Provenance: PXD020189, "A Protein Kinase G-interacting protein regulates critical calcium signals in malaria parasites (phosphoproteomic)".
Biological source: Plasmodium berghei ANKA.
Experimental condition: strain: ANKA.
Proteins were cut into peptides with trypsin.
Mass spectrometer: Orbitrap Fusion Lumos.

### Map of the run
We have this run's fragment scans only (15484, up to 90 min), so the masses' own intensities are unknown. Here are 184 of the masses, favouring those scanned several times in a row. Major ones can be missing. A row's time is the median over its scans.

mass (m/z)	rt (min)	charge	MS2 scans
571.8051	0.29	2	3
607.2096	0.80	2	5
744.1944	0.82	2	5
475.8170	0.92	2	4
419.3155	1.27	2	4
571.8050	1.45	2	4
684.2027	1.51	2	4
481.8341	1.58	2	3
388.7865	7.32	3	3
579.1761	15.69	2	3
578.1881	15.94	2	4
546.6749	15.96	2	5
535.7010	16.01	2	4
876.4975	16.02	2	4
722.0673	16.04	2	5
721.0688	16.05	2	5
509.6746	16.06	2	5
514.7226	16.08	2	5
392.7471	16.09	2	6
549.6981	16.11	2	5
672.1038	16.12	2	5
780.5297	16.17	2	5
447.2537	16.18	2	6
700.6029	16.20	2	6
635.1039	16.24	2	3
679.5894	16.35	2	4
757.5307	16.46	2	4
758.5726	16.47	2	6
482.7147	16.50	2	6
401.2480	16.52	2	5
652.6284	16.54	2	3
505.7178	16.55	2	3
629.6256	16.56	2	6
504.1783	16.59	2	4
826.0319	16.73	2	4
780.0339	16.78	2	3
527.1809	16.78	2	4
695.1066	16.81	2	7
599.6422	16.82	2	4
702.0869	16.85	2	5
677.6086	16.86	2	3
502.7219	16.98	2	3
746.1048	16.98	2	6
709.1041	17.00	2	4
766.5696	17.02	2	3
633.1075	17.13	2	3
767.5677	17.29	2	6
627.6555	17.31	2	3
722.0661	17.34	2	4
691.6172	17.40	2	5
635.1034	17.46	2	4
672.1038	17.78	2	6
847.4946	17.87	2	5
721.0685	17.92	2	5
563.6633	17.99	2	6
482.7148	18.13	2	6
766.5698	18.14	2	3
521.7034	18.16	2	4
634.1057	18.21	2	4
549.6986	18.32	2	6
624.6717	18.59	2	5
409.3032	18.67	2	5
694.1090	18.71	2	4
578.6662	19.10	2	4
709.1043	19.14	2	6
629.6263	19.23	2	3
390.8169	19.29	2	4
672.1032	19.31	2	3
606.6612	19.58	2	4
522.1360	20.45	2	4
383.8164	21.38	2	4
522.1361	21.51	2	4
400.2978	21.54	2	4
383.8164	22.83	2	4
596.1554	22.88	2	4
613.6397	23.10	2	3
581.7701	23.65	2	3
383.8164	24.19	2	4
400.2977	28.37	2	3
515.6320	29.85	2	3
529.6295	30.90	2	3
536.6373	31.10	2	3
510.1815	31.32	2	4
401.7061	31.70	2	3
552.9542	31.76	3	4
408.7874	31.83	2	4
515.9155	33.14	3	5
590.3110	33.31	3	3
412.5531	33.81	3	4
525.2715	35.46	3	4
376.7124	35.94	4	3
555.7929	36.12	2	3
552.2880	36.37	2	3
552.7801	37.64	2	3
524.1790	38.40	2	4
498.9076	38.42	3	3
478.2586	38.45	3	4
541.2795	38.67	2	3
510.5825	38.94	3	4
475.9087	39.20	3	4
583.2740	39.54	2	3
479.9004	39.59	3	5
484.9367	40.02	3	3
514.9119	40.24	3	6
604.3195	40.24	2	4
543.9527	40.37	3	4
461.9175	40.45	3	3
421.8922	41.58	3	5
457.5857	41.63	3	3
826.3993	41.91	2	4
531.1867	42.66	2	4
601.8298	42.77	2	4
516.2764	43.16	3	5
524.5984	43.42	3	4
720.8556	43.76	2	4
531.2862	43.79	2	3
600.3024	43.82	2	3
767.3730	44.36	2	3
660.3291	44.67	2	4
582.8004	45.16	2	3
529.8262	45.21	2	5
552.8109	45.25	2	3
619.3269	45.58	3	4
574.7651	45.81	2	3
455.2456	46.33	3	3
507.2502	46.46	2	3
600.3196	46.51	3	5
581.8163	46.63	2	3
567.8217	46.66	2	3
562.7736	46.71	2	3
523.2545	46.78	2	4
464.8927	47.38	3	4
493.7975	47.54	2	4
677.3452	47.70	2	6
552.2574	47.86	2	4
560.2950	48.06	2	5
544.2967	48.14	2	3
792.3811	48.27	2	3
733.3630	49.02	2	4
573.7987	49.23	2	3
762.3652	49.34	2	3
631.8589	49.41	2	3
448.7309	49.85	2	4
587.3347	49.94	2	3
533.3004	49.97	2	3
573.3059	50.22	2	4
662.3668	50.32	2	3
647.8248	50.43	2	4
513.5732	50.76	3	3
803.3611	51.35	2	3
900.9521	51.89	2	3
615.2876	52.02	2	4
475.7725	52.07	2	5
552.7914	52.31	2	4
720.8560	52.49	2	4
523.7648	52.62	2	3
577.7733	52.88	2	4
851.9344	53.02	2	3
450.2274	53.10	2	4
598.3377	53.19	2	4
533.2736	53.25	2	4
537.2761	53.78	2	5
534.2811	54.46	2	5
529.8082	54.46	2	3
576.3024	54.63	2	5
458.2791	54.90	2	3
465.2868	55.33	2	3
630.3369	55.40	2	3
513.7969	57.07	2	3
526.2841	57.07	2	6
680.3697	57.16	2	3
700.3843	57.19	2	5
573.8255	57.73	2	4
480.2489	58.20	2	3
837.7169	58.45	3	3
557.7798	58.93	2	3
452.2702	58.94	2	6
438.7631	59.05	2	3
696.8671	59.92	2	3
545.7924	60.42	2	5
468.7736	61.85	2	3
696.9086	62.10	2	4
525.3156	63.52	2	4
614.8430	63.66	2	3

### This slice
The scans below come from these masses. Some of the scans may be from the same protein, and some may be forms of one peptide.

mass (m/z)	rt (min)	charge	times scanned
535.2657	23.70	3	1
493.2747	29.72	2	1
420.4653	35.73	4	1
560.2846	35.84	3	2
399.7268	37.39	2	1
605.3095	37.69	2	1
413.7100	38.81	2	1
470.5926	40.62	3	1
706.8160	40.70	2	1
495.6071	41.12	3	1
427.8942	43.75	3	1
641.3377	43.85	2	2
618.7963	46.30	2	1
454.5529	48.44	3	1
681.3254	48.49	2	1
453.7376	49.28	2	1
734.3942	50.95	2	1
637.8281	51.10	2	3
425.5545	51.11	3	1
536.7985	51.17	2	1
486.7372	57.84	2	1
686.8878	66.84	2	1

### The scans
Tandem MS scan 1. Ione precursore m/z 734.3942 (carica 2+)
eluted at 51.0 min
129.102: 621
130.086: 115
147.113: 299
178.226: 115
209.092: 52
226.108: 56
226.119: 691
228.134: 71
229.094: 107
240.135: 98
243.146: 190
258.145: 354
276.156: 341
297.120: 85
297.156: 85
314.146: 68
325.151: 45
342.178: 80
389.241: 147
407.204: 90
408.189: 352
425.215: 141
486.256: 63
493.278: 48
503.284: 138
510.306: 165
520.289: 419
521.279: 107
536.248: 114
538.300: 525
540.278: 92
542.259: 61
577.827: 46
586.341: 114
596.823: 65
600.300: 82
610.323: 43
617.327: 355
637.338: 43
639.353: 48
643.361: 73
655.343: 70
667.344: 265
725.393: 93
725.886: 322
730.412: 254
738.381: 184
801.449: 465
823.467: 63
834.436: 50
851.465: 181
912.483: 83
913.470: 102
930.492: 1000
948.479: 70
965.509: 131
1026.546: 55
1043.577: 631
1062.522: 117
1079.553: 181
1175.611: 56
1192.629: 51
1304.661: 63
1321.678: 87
Matches: {"(-17.03)-QANKLEAINNLEK": "99%"}
Protein: Glideosome-associated connector (PBANKA_1137800, A0A509APX7)
Matched peaks: 129.102 y(1)-H2O, 130.086 y(1)-NH3, 147.113 y(1), 228.134 internal IN, 229.094 internal NN, 243.146 internal NK, 258.145 y(2)-H2O, 276.156 y(2), 297.120 b(3), 342.178 internal INN, 389.241 y(3), 407.204 b(4)-H2O, 408.189 b(4)-NH3, 425.215 b(4), 486.256 y(4)-NH3, 503.284 y(4), 510.306 a(5), 520.289 b(5)-H2O, 521.279 b(5)-NH3, 538.300 b(5), 540.278 b(10)^2, 577.827 y(10)-NH3^2, 586.341 y(10)^2, 596.823 b(11)^2, 600.300 y(5)-NH3, 617.327 y(5), 643.361 y(11)^2, 667.344 b(6), 725.393 parent-H2O^2, 725.886 parent-NH3^2, 730.412 y(6), 738.381 b(7), 801.449 y(7), 823.467 a(8), 834.436 b(8)-NH3, 851.465 b(8), 912.483 y(8)-H2O, 913.470 y(8)-NH3, 930.492 y(8), 948.479 b(9)-NH3, 965.509 b(9), 1026.546 y(9)-NH3, 1043.577 y(9), 1062.522 b(10)-NH3, 1079.553 b(10), 1175.611 b(11)-NH3, 1192.629 b(11), 1304.661 b(12)-NH3, 1321.678 b(12)

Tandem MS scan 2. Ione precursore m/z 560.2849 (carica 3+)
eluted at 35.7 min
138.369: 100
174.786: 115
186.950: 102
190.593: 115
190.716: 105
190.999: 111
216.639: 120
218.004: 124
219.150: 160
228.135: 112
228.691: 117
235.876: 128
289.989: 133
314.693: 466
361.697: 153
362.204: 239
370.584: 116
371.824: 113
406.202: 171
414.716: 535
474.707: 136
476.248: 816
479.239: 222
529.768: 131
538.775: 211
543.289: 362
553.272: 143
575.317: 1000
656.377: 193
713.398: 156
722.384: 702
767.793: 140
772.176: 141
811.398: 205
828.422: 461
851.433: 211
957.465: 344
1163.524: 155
Matches: {"KREELGDEFVNNTK": "99%"}
Protein: Glideosome-associated connector (PBANKA_1137800, A0A509APX7)
Matched peaks: 361.697 y(6)^2, 362.204 y(3), 406.202 b(7)-NH3^2, 414.716 b(7)^2, 476.248 y(4), 479.239 b(8)^2, 543.289 b(4), 575.317 y(5), 656.377 b(5), 713.398 b(6), 722.384 y(6), 811.398 b(7)-NH3, 828.422 b(7), 851.433 y(7), 957.465 b(8)

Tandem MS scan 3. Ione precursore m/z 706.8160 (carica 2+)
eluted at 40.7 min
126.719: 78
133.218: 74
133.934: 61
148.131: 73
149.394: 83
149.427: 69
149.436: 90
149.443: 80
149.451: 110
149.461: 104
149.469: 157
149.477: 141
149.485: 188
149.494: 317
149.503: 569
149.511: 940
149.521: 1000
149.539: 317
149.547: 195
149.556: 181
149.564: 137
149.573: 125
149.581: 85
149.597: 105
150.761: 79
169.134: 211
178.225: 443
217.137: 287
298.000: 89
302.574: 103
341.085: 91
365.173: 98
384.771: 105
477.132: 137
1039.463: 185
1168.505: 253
Matches: {"LMEYEQDEEVK": "60%"}
Protein: Glideosome-associated connector (PBANKA_1137800, A0A509APX7), if the peptide is right
Matched peaks: 217.137 a(2), 365.173 y(6)-H2O^2, 1039.463 y(8), 1168.505 y(9)

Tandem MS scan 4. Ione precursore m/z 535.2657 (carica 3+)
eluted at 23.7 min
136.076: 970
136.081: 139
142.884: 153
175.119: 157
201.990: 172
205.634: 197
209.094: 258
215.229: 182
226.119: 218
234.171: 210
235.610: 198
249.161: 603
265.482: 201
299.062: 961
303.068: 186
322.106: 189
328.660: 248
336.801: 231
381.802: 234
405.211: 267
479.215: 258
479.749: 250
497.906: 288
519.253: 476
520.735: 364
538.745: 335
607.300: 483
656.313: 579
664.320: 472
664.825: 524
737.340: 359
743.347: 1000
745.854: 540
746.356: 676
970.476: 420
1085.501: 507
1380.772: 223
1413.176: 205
Matches: {"IYNKDNLSHNTER": "99%"}
Protein: Glideosome-associated connector (PBANKA_1137800, A0A509APX7)
Matched peaks: 136.076 immonium Y, 175.119 y(1), 249.161 a(2), 328.660 y(5)^2, 405.211 y(3), 519.253 y(4), 607.300 y(10)^2, 656.313 y(5), 664.320 y(11)^2, 664.825 y(11)^2 isotope, 737.340 y(12)-NH3^2, 743.347 y(6), 745.854 y(12)^2, 746.356 y(12)^2 isotope, 970.476 y(8), 1085.501 y(9)

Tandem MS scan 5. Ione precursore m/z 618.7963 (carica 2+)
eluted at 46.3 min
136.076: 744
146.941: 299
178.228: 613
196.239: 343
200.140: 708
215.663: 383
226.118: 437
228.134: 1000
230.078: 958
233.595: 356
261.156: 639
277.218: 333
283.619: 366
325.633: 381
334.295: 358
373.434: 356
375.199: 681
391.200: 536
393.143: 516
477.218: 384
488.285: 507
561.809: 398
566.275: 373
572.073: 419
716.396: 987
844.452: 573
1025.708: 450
Matches: {"NDYQDILNNK": "99%"}
Protein: Glideosome-associated connector (PBANKA_1137800, A0A509APX7)
Matched peaks: 136.076 immonium Y, 230.078 b(2), 261.156 y(2), 375.199 y(3), 393.143 b(3), 488.285 y(4), 716.396 y(6), 844.452 y(7)

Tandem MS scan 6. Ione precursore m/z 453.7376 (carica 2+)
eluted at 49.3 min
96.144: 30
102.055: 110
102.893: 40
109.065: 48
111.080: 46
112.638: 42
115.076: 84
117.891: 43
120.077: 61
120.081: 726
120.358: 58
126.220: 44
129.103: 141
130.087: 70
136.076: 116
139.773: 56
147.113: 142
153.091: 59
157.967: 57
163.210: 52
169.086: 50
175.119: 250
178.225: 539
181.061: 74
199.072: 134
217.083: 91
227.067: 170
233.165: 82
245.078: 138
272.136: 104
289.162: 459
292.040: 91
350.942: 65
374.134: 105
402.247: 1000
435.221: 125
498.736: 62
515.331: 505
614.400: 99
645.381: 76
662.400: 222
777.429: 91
Matches: {"EDFLINR": "99%"}
Protein: Glideosome-associated connector (PBANKA_1137800, A0A509APX7)
Matched peaks: 102.055 a(1), 120.081 immonium F, 175.119 y(1), 217.083 a(2), 227.067 b(2)-H2O, 245.078 b(2), 272.136 y(2)-NH3, 289.162 y(2), 374.134 b(3)-H2O, 402.247 y(3), 515.331 y(4), 662.400 y(5), 777.429 y(6)

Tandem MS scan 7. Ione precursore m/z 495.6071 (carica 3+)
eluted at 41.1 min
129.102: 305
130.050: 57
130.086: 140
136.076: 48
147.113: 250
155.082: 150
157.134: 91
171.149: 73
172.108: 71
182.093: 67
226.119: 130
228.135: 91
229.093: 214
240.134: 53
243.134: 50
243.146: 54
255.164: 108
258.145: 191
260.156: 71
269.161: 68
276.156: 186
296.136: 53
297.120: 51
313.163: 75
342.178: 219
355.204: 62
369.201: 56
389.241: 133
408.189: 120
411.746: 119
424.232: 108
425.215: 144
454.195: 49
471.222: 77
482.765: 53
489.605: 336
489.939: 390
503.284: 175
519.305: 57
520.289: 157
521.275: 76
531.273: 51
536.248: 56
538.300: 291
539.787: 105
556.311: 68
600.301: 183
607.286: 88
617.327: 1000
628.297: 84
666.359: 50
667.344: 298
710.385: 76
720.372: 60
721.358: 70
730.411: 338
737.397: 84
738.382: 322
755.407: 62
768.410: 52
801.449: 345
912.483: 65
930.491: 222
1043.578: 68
Compared with scan 1, this peptide measures about 17.03 Da heavier. Shared peaks include that scan's y(2), y(3), y(4), y(5), y(6), y(7), y(8) and y(9). Moved by the same mass: scan 1's b(7) to 755.407.
Matches: {"QANKLEAINNLEK": "99%"}
Protein: Glideosome-associated connector (PBANKA_1137800, A0A509APX7)
Matched peaks: 129.102 y(1)-H2O, 130.086 y(1)-NH3, 147.113 y(1), 172.108 a(2), 182.093 b(2)-H2O, 228.135 internal IN, 229.093 internal NN, 243.134 internal LE, 243.146 internal NK, 258.145 y(2)-H2O, 269.161 b(5)-H2O^2, 276.156 y(2), 296.136 b(3)-H2O, 297.120 b(3)-NH3, 342.178 internal INN, 369.201 b(7)-H2O^2, 389.241 y(3), 424.232 b(4)-H2O, 425.215 b(4)-NH3, 471.222 internal NNLE, 482.765 b(9)-H2O^2, 489.605 parent-H2O^3, 489.939 parent-H2O^3 isotope, 503.284 y(4), 538.300 b(5)-NH3, 539.787 b(10)-H2O^2, 600.301 y(5)-NH3, 617.327 y(5), 666.359 b(6)-H2O, 667.344 b(6)-NH3, 730.411 y(6), 737.397 b(7)-H2O, 738.382 b(7)-NH3, 755.407 b(7), 801.449 y(7), 912.483 y(8)-H2O, 930.491 y(8), 1043.578 y(9)

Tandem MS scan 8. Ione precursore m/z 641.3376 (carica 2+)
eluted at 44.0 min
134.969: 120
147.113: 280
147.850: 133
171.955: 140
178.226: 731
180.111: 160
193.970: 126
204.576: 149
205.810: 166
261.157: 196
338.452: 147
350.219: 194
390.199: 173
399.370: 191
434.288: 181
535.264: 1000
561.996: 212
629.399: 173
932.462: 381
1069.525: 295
Matches: {"VLHDLEEAVEK": "90%"}
Protein: Glideosome-associated connector (PBANKA_1137800, A0A509APX7)
Matched peaks: 147.113 y(1), 350.219 b(3), 535.264 y(9)^2, 932.462 y(8), 1069.525 y(9)

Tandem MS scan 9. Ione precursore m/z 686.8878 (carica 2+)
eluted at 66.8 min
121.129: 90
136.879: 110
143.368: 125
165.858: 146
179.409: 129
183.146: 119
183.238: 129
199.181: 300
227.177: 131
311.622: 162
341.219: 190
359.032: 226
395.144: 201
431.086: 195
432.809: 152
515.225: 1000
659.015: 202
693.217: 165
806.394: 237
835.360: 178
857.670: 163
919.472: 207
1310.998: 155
Matches: {"LINIINSLETDK": "90%"}
Protein: Glideosome-associated connector (PBANKA_1137800, A0A509APX7)
Matched peaks: 199.181 a(2), 227.177 b(2), 341.219 b(3), 806.394 y(7), 919.472 y(8)

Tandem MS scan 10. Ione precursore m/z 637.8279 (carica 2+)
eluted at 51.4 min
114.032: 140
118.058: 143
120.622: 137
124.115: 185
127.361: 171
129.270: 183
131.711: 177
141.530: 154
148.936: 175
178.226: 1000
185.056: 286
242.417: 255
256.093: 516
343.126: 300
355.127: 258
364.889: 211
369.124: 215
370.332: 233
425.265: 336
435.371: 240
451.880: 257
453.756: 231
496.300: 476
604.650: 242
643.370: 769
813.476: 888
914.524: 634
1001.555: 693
Matches: {"DSASTGLFAHIR": "99%"}
Protein: Glideosome-associated connector (PBANKA_1137800, A0A509APX7)
Matched peaks: 185.056 b(2)-H2O, 256.093 b(3)-H2O, 343.126 b(4)-H2O, 425.265 y(3), 496.300 y(4), 643.370 y(5), 813.476 y(7), 914.524 y(8), 1001.555 y(9)

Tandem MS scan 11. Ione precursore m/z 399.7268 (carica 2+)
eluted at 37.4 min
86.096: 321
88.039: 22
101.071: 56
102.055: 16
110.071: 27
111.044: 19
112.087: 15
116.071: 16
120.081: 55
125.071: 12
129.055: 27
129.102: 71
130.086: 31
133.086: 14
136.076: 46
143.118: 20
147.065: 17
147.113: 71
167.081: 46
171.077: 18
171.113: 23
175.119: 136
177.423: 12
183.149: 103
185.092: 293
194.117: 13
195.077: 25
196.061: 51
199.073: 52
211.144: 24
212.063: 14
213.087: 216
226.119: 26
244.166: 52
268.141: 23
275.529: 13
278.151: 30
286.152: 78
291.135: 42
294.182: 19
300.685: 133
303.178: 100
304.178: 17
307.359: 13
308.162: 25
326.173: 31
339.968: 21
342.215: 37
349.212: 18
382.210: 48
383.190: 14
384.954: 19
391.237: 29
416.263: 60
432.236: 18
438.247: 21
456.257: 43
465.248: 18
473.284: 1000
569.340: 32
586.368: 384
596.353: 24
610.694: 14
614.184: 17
Matches: {"DPIGIQR": "99%"}
Protein: Glideosome-associated connector (PBANKA_1137800, A0A509APX7)
Matched peaks: 86.096 immonium L/I, 88.039 a(1), 101.071 immonium Q, 112.087 immonium R-NH3, 143.118 internal IG-CO, 171.113 internal IG, 175.119 y(1), 183.149 internal PI-CO, 185.092 a(2), 195.077 b(2)-H2O, 211.144 internal PI, 213.087 b(2), 286.152 y(2)-NH3, 303.178 y(2), 308.162 b(3)-H2O, 326.173 b(3), 342.215 y(6)^2, 383.190 b(4), 416.263 y(3), 456.257 y(4)-NH3, 473.284 y(4), 569.340 y(5)-NH3, 586.368 y(5)

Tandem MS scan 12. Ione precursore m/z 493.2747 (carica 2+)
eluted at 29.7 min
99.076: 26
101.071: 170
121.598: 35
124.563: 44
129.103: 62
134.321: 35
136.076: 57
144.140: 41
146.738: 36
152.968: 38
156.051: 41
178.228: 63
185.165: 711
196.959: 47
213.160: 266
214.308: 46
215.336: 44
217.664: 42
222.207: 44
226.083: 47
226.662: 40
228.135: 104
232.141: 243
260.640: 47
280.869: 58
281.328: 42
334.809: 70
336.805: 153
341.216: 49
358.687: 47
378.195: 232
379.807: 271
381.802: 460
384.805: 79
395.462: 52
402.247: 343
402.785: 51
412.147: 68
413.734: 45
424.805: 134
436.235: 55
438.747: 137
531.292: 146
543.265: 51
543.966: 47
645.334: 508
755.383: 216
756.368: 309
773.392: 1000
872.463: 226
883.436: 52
Matches: {"IVQNEGIGR": "99%"}
Protein: Glideosome-associated connector (PBANKA_1137800, A0A509APX7)
Matched peaks: 101.071 immonium Q, 185.165 a(2), 213.160 b(2), 228.135 internal VQ, 232.141 y(2), 341.216 b(3), 378.195 y(7)-H2O^2, 402.247 y(4), 531.292 y(5), 645.334 y(6), 755.383 y(7)-H2O, 756.368 y(7)-NH3, 773.392 y(7), 872.463 y(8)

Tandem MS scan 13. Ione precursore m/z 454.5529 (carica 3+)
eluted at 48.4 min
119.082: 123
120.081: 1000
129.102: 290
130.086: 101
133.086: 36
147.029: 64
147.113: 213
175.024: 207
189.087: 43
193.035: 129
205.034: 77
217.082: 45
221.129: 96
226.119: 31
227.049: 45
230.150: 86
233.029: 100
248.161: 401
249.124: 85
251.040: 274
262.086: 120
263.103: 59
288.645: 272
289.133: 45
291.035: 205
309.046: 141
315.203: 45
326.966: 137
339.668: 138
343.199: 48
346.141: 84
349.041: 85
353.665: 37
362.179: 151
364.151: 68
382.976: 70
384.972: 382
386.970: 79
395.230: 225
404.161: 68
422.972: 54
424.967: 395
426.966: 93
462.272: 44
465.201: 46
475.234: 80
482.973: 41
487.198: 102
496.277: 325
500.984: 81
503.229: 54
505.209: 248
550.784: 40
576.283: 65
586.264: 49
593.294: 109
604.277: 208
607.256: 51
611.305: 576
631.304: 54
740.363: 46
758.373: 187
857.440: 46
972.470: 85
Matches: {"TC(+57.02)KDVFDTFTK": "99%"}
Protein: Glideosome-associated connector (PBANKA_1137800, A0A509APX7)
Matched peaks: 120.081 immonium F, 129.102 y(1)-H2O, 130.086 y(1)-NH3, 147.113 y(1), 189.087 internal DT-CO, 217.082 internal DT, 221.129 internal TF-CO, 230.150 y(2)-H2O, 248.161 y(2), 249.124 internal TF, 262.086 b(2), 263.103 internal FD, 289.133 internal C(+57.02)K, 343.199 internal KDV, 346.141 internal FDT-H2O, 364.151 internal FDT, 395.230 y(3), 404.161 internal C(+57.02)KD, 465.201 internal DTFT, 487.198 b(4)-H2O, 496.277 y(4), 503.229 internal C(+57.02)KDV, 505.209 b(4), 550.784 y(9)^2, 576.283 a(5), 586.264 b(5)-H2O, 593.294 y(5)-H2O, 604.277 b(5), 611.305 y(5), 740.363 y(6)-H2O, 758.373 y(6), 857.440 y(7), 972.470 y(8)

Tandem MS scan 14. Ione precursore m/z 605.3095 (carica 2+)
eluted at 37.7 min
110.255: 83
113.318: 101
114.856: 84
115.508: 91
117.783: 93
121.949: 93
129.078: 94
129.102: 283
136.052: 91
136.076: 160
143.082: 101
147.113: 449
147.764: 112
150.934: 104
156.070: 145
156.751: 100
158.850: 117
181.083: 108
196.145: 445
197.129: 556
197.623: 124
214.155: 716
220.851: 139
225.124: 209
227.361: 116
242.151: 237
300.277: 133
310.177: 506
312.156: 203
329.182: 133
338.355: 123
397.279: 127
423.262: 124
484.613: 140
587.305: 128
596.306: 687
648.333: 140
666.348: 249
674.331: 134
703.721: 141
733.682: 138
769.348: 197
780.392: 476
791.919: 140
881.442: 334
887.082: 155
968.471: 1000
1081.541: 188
Matches: {"QLSTNNELYK": "99%"}
Protein: Glideosome-associated connector (PBANKA_1137800, A0A509APX7)
Matched peaks: 129.102 y(1)-H2O, 136.076 immonium Y, 147.113 y(1), 214.155 a(2), 225.124 b(2)-NH3, 242.151 b(2), 310.177 y(2), 312.156 b(3)-NH3, 329.182 b(3), 423.262 y(3), 596.306 parent-H2O^2, 648.333 y(5)-H2O, 666.348 y(5), 769.348 b(7)-H2O, 780.392 y(6), 881.442 y(7), 968.471 y(8)

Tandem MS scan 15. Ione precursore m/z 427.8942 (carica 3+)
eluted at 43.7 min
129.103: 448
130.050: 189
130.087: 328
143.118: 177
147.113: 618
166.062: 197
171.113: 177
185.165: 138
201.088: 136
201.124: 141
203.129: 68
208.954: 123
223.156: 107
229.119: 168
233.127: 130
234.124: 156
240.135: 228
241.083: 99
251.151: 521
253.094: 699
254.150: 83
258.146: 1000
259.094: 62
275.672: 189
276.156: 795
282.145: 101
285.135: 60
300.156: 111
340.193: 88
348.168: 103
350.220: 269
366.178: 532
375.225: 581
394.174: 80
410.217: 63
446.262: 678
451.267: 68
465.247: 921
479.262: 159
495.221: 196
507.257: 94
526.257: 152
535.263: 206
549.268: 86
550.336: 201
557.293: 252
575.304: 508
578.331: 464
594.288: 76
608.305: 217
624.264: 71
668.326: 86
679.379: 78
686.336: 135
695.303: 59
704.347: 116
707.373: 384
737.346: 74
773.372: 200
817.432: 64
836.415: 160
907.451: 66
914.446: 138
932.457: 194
The same neutral mass as scan 8, at another charge and at about the same time. Recurring here: that scan's b(3), y(1), y(8) and y(9)^2.
Matches: {"VLHDLEEAVEK": "99%"}
Protein: Glideosome-associated connector (PBANKA_1137800, A0A509APX7)
Matched peaks: 129.103 y(1)-H2O, 130.087 y(1)-NH3, 143.118 internal AV-CO, 147.113 y(1), 171.113 internal AV, 185.165 a(2), 201.088 internal EA, 201.124 internal DL-CO, 223.156 internal LH-CO, 229.119 internal DL, 233.127 b(4)^2, 241.083 internal EE-H2O, 251.151 internal LH, 253.094 internal HD, 258.146 y(2)-H2O, 259.094 internal EE, 276.156 y(2), 282.145 internal EAV-H2O, 300.156 internal EAV, 350.220 b(3), 366.178 internal LHD, 375.225 y(3), 446.262 y(4), 465.247 b(4), 479.262 internal LHDL, 495.221 internal HDLE, 526.257 y(9)-H2O^2, 535.263 y(9)^2, 550.336 a(5), 557.293 y(5)-H2O, 575.304 y(5), 578.331 b(5), 679.379 a(6), 686.336 y(6)-H2O, 704.347 y(6), 707.373 b(6), 817.432 y(7), 836.415 b(7), 907.451 b(8), 914.446 y(8)-H2O, 932.457 y(8)

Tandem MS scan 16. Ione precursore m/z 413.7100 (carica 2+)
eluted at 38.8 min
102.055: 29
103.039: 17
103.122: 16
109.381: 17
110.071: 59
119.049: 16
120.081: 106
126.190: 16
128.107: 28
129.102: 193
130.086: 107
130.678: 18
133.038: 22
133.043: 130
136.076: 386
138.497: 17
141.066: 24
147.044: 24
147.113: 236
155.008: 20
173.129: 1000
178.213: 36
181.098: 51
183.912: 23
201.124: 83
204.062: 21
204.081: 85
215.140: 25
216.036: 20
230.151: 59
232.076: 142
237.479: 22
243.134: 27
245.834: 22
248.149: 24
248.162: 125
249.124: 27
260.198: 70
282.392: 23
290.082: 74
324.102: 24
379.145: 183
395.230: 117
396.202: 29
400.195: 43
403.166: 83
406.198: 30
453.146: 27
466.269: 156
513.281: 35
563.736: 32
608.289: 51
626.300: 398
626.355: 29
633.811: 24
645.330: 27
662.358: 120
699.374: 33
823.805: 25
Matches: {"SLC(+57.02)AFTK": "99%"}
Protein: Glideosome-associated connector (PBANKA_1137800, A0A509APX7)
Matched peaks: 120.081 immonium F, 129.102 y(1)-H2O, 130.086 y(1)-NH3, 133.043 immonium C(cam), 147.113 y(1), 173.129 a(2), 201.124 b(2), 204.081 internal C(+57.02)A-CO, 230.151 y(2)-H2O, 232.076 internal C(+57.02)A, 248.162 y(2), 249.124 internal FT, 379.145 internal C(+57.02)AF, 395.230 y(3), 466.269 y(4), 608.289 y(5)-H2O, 626.300 y(5)

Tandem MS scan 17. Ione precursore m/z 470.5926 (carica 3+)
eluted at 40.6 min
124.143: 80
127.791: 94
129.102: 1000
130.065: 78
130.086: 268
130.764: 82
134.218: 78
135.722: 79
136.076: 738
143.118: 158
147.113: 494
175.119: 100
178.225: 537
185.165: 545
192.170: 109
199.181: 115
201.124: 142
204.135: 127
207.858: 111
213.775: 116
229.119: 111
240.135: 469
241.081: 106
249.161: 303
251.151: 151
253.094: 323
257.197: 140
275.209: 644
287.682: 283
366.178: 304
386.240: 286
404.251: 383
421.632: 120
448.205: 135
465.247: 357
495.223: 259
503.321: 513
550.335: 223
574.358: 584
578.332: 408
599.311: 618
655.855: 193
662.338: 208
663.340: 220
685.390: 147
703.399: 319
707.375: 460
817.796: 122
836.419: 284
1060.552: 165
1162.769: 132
Compared with scan 15, the neutral mass is about 128.10 Da heavier. Shared peaks include that scan's b(4), b(5), b(6), b(7) and y(1). Shifted by that mass: scan 15's y(2) to 404.251 (y(3) here), y(3) to 503.321 (y(4) here), y(4) to 574.358 (y(5) here), y(5) to 703.399 (y(6) here), y(8) to 1060.552 (y(9) here).
Matches: {"VLHDLEEAVEKK": "99%"}
Protein: Glideosome-associated connector (PBANKA_1137800, A0A509APX7)
Matched peaks: 129.102 y(1)-H2O, 130.086 y(1)-NH3, 147.113 y(1), 185.165 a(2), 201.124 internal DL-CO, 229.119 internal DL, 251.151 internal LH, 253.094 internal HD, 257.197 y(2)-H2O, 275.209 y(2), 287.682 y(5)^2, 366.178 internal LHD, 386.240 y(3)-H2O, 404.251 y(3), 465.247 b(4), 495.223 internal HDLE, 503.321 y(4), 550.335 a(5), 574.358 y(5), 578.332 b(5), 599.311 y(10)^2, 655.855 y(11)^2, 685.390 y(6)-H2O, 703.399 y(6), 707.375 b(6), 836.419 b(7), 1060.552 y(9)

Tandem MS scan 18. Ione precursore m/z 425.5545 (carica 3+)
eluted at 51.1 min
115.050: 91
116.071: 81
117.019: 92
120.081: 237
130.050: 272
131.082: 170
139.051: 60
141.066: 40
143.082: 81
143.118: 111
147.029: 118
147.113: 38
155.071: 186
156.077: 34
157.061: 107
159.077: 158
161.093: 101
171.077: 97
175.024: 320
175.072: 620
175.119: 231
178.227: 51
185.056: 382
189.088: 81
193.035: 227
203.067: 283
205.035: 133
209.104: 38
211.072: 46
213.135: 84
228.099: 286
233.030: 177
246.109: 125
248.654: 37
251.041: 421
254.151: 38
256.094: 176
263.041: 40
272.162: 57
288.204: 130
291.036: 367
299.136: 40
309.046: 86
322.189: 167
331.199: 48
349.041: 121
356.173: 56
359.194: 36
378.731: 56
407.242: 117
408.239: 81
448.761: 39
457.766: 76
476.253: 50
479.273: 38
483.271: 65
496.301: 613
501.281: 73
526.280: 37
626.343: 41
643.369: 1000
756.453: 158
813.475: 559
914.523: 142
Same neutral mass as scan 10, at another charge and at about the same time. Shared peaks include that scan's y(4), y(5), y(7) and y(8).
Matches: {"DSASTGLFAHIR": "99%"}
Protein: Glideosome-associated connector (PBANKA_1137800, A0A509APX7)
Matched peaks: 120.081 immonium F, 131.082 internal SA-CO, 141.066 internal SA-H2O, 159.077 internal SA, 161.093 internal ST-CO, 171.077 internal ST-H2O, 175.072 a(2), 175.119 y(1), 185.056 b(2)-H2O, 189.088 internal ST, 203.067 b(2), 209.104 internal AH, 213.135 y(3)^2, 246.109 a(3), 248.654 y(4)^2, 254.151 internal TGL-H2O, 256.094 b(3)-H2O, 272.162 internal TGL, 288.204 y(2), 322.189 y(5)^2, 356.173 internal FAH, 359.194 internal STGL, 378.731 y(6)^2, 407.242 y(7)^2, 408.239 y(3)-NH3, 448.761 y(8)-H2O^2, 457.766 y(8)^2, 479.273 y(4)-NH3, 496.301 y(4), 501.281 y(9)^2, 626.343 y(5)-NH3, 643.369 y(5), 756.453 y(6), 813.475 y(7), 914.523 y(8)

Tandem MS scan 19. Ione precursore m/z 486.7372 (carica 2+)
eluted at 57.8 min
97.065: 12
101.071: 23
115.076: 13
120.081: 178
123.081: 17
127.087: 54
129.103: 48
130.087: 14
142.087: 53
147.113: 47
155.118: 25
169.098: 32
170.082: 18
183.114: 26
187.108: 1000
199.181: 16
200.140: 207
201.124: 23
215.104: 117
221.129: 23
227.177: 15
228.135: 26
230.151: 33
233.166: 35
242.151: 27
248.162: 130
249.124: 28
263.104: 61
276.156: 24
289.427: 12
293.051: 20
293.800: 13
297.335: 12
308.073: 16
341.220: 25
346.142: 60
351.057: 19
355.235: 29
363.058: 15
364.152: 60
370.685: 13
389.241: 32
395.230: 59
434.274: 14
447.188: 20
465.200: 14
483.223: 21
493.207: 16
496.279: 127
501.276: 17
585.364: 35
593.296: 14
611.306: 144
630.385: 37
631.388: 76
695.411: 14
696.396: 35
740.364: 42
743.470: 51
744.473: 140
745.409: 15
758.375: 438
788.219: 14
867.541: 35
Relative to scan 13, the neutral mass is about 389.18 Da lighter. The peaks in common include that scan's y(1), y(2), y(3), y(4), y(5) and y(6). Shifted by that mass: scan 13's b(5) to 215.104 (b(2) here).
Matches: {"DVFDTFTK": "99%"}
Protein: Glideosome-associated connector (PBANKA_1137800, A0A509APX7)
Matched peaks: 120.081 immonium F, 129.103 y(1)-H2O, 130.087 y(1)-NH3, 147.113 y(1), 187.108 a(2), 215.104 b(2), 221.129 internal TF-CO, 230.151 y(2)-H2O, 248.162 y(2), 249.124 internal TF, 263.104 internal FD, 346.142 internal FDT-H2O, 364.152 internal FDT, 370.685 y(6)-H2O^2, 395.230 y(3), 465.200 internal DTFT, 496.279 y(4), 593.296 y(5)-H2O, 611.306 y(5), 740.364 y(6)-H2O, 758.375 y(6)
Probable co-eluting peptide: NLLLQIEK (2+), giving 228.135 b(2), 276.156 y(2), 341.220 b(3), 389.241 y(3), 630.385 y(5), 743.470 y(6)

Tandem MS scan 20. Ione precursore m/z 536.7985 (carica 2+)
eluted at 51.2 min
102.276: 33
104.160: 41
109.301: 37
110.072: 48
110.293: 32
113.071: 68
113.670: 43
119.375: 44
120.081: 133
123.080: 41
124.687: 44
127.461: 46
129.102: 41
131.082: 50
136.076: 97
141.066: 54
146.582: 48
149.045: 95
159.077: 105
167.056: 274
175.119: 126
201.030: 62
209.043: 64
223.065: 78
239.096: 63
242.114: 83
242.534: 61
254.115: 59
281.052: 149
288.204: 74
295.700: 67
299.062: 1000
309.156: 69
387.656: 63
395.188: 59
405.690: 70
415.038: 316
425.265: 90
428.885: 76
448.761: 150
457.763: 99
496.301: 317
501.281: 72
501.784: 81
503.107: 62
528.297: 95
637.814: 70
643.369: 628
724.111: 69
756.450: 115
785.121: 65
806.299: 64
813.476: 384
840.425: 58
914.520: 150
Compared with scan 10, this peptide measures about 202.06 Da lighter. Shared peaks include that scan's y(3), y(4), y(5), y(7) and y(8).
Matches: {"ASTGLFAHIR": "99%"}
Protein: Glideosome-associated connector (PBANKA_1137800, A0A509APX7)
Matched peaks: 110.072 immonium H, 120.081 immonium F, 131.082 a(2), 141.066 b(2)-H2O, 159.077 b(2), 175.119 y(1), 242.114 b(3)-H2O, 288.204 y(2), 425.265 y(3), 448.761 y(8)-H2O^2, 457.763 y(8)^2, 496.301 y(4), 501.281 y(9)^2, 501.784 y(9)^2 isotope, 643.369 y(5), 756.450 y(6), 813.476 y(7), 914.520 y(8)

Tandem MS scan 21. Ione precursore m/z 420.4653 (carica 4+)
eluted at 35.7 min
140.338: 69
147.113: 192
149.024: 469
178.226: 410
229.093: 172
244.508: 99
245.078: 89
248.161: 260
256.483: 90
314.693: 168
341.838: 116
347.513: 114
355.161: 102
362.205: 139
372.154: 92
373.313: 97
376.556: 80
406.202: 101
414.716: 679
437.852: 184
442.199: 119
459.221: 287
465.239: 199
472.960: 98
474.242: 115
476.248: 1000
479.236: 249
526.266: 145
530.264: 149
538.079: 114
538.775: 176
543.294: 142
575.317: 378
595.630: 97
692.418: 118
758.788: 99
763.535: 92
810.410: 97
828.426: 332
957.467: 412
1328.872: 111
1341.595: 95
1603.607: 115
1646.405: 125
The same neutral mass as scan 2, in a different charge state and at about the same time. The peaks in common include that scan's b(4), b(7), b(7)^2, b(8), b(8)^2, y(3), y(4) and y(5).
Matches: {"KREELGDEFVNNTK": "99%"}
Protein: Glideosome-associated connector (PBANKA_1137800, A0A509APX7)
Matched peaks: 147.113 y(1), 229.093 internal NN, 245.078 internal DE, 248.161 y(2), 362.205 y(3), 406.202 b(7)-NH3^2, 414.716 b(7)^2, 459.221 y(4)-NH3, 476.248 y(4), 479.236 b(8)^2, 526.266 b(4)-NH3, 543.294 b(4), 575.317 y(5), 810.410 b(7)-H2O, 828.426 b(7), 957.467 b(8)

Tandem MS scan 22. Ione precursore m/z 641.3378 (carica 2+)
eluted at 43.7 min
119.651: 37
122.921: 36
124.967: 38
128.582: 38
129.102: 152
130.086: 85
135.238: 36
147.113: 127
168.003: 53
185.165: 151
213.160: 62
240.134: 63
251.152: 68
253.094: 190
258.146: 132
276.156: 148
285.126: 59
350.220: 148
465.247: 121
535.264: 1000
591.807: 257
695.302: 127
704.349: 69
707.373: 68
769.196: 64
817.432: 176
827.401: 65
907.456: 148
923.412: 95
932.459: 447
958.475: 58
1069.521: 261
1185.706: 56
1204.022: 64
The same neutral mass as scan 15, at another charge and at about the same time. The peaks in common include that scan's b(6), b(8), y(1), y(2), y(6), y(7), y(8) and y(9)^2.
Matches: {"VLHDLEEAVEK": "99%"}
Protein: Glideosome-associated connector (PBANKA_1137800, A0A509APX7)
Matched peaks: 129.102 y(1)-H2O, 130.086 y(1)-NH3, 147.113 y(1), 185.165 a(2), 213.160 b(2), 251.152 internal LH, 253.094 internal HD, 258.146 y(2)-H2O, 276.156 y(2), 350.220 b(3), 465.247 b(4), 535.264 y(9)^2, 591.807 y(10)^2, 704.349 y(6), 707.373 b(6), 817.432 y(7), 907.456 b(8), 932.459 y(8), 1069.521 y(9)

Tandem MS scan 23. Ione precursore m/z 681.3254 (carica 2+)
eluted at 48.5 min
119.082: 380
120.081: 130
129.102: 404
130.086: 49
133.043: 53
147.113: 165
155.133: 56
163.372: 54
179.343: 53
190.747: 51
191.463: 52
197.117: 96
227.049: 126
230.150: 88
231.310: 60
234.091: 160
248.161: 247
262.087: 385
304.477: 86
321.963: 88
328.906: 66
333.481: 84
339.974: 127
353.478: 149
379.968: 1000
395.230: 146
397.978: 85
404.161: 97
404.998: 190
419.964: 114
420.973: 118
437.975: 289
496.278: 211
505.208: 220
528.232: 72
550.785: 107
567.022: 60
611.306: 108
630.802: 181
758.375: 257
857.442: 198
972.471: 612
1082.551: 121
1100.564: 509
Same neutral mass as scan 13, at another charge and at about the same time. The peaks in common include that scan's y(2), y(3), y(4), y(5), y(6), y(7), y(8) and y(9)^2.
Matches: {"TC(+57.02)KDVFDTFTK": "99%"}
Protein: Glideosome-associated connector (PBANKA_1137800, A0A509APX7)
Matched peaks: 120.081 immonium F, 129.102 y(1)-H2O, 130.086 y(1)-NH3, 133.043 immonium C(cam), 147.113 y(1), 230.150 y(2)-H2O, 234.091 a(2), 248.161 y(2), 262.087 b(2), 395.230 y(3), 404.161 internal C(+57.02)KD, 496.278 y(4), 505.208 b(4), 550.785 y(9)^2, 611.306 y(5), 630.802 y(10)^2, 758.375 y(6), 857.442 y(7), 972.471 y(8), 1082.551 y(9)-H2O, 1100.564 y(9)

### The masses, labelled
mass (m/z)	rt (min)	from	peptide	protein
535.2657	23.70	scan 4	IYNKDNLSHNTER	Glideosome-associated connector (A0A509APX7)
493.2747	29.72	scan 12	IVQNEGIGR	Glideosome-associated connector (A0A509APX7)
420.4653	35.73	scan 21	KREELGDEFVNNTK	Glideosome-associated connector (A0A509APX7)
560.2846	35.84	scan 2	KREELGDEFVNNTK	Glideosome-associated connector (A0A509APX7)
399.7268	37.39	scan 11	DPIGIQR	Glideosome-associated connector (A0A509APX7)
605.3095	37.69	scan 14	QLSTNNELYK	Glideosome-associated connector (A0A509APX7)
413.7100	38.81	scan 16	SLC(+57.02)AFTK	Glideosome-associated connector (A0A509APX7)
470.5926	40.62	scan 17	VLHDLEEAVEKK	Glideosome-associated connector (A0A509APX7)
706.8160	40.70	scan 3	LMEYEQDEEVK (uncertain)	Glideosome-associated connector (A0A509APX7), if the peptide is right
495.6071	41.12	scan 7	QANKLEAINNLEK	Glideosome-associated connector (A0A509APX7)
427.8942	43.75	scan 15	VLHDLEEAVEK	Glideosome-associated connector (A0A509APX7)
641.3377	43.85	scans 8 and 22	VLHDLEEAVEK	Glideosome-associated connector (A0A509APX7)
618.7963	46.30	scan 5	NDYQDILNNK	Glideosome-associated connector (A0A509APX7)
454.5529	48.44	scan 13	TC(+57.02)KDVFDTFTK	Glideosome-associated connector (A0A509APX7)
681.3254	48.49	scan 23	TC(+57.02)KDVFDTFTK	Glideosome-associated connector (A0A509APX7)
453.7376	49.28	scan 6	EDFLINR	Glideosome-associated connector (A0A509APX7)
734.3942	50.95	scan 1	(-17.03)-QANKLEAINNLEK	Glideosome-associated connector (A0A509APX7)
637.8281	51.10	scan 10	DSASTGLFAHIR	Glideosome-associated connector (A0A509APX7)
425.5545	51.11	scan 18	DSASTGLFAHIR	Glideosome-associated connector (A0A509APX7)
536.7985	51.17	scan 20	ASTGLFAHIR	Glideosome-associated connector (A0A509APX7)
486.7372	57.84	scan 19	DVFDTFTK	Glideosome-associated connector (A0A509APX7)
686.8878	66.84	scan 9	LINIINSLETDK	Glideosome-associated connector (A0A509APX7)

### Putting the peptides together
- Scans 1, 2, 4, 5, 6, 7, 8, 9, 10, 11, 12, 13, 14, 15, 16, 17, 18, 19, 20, 21, 22 and 23: 16 peptides of Glideosome-associated connector (PBANKA_1137800, A0A509APX7). These scans cover residues 1523-1547, 1590-1599, 1612-1655, 1674-1684, 1713-1725, 1777-1790, 1821-1827 and 1895-1906 of its 2605 residues. Scan 3 may belong here too.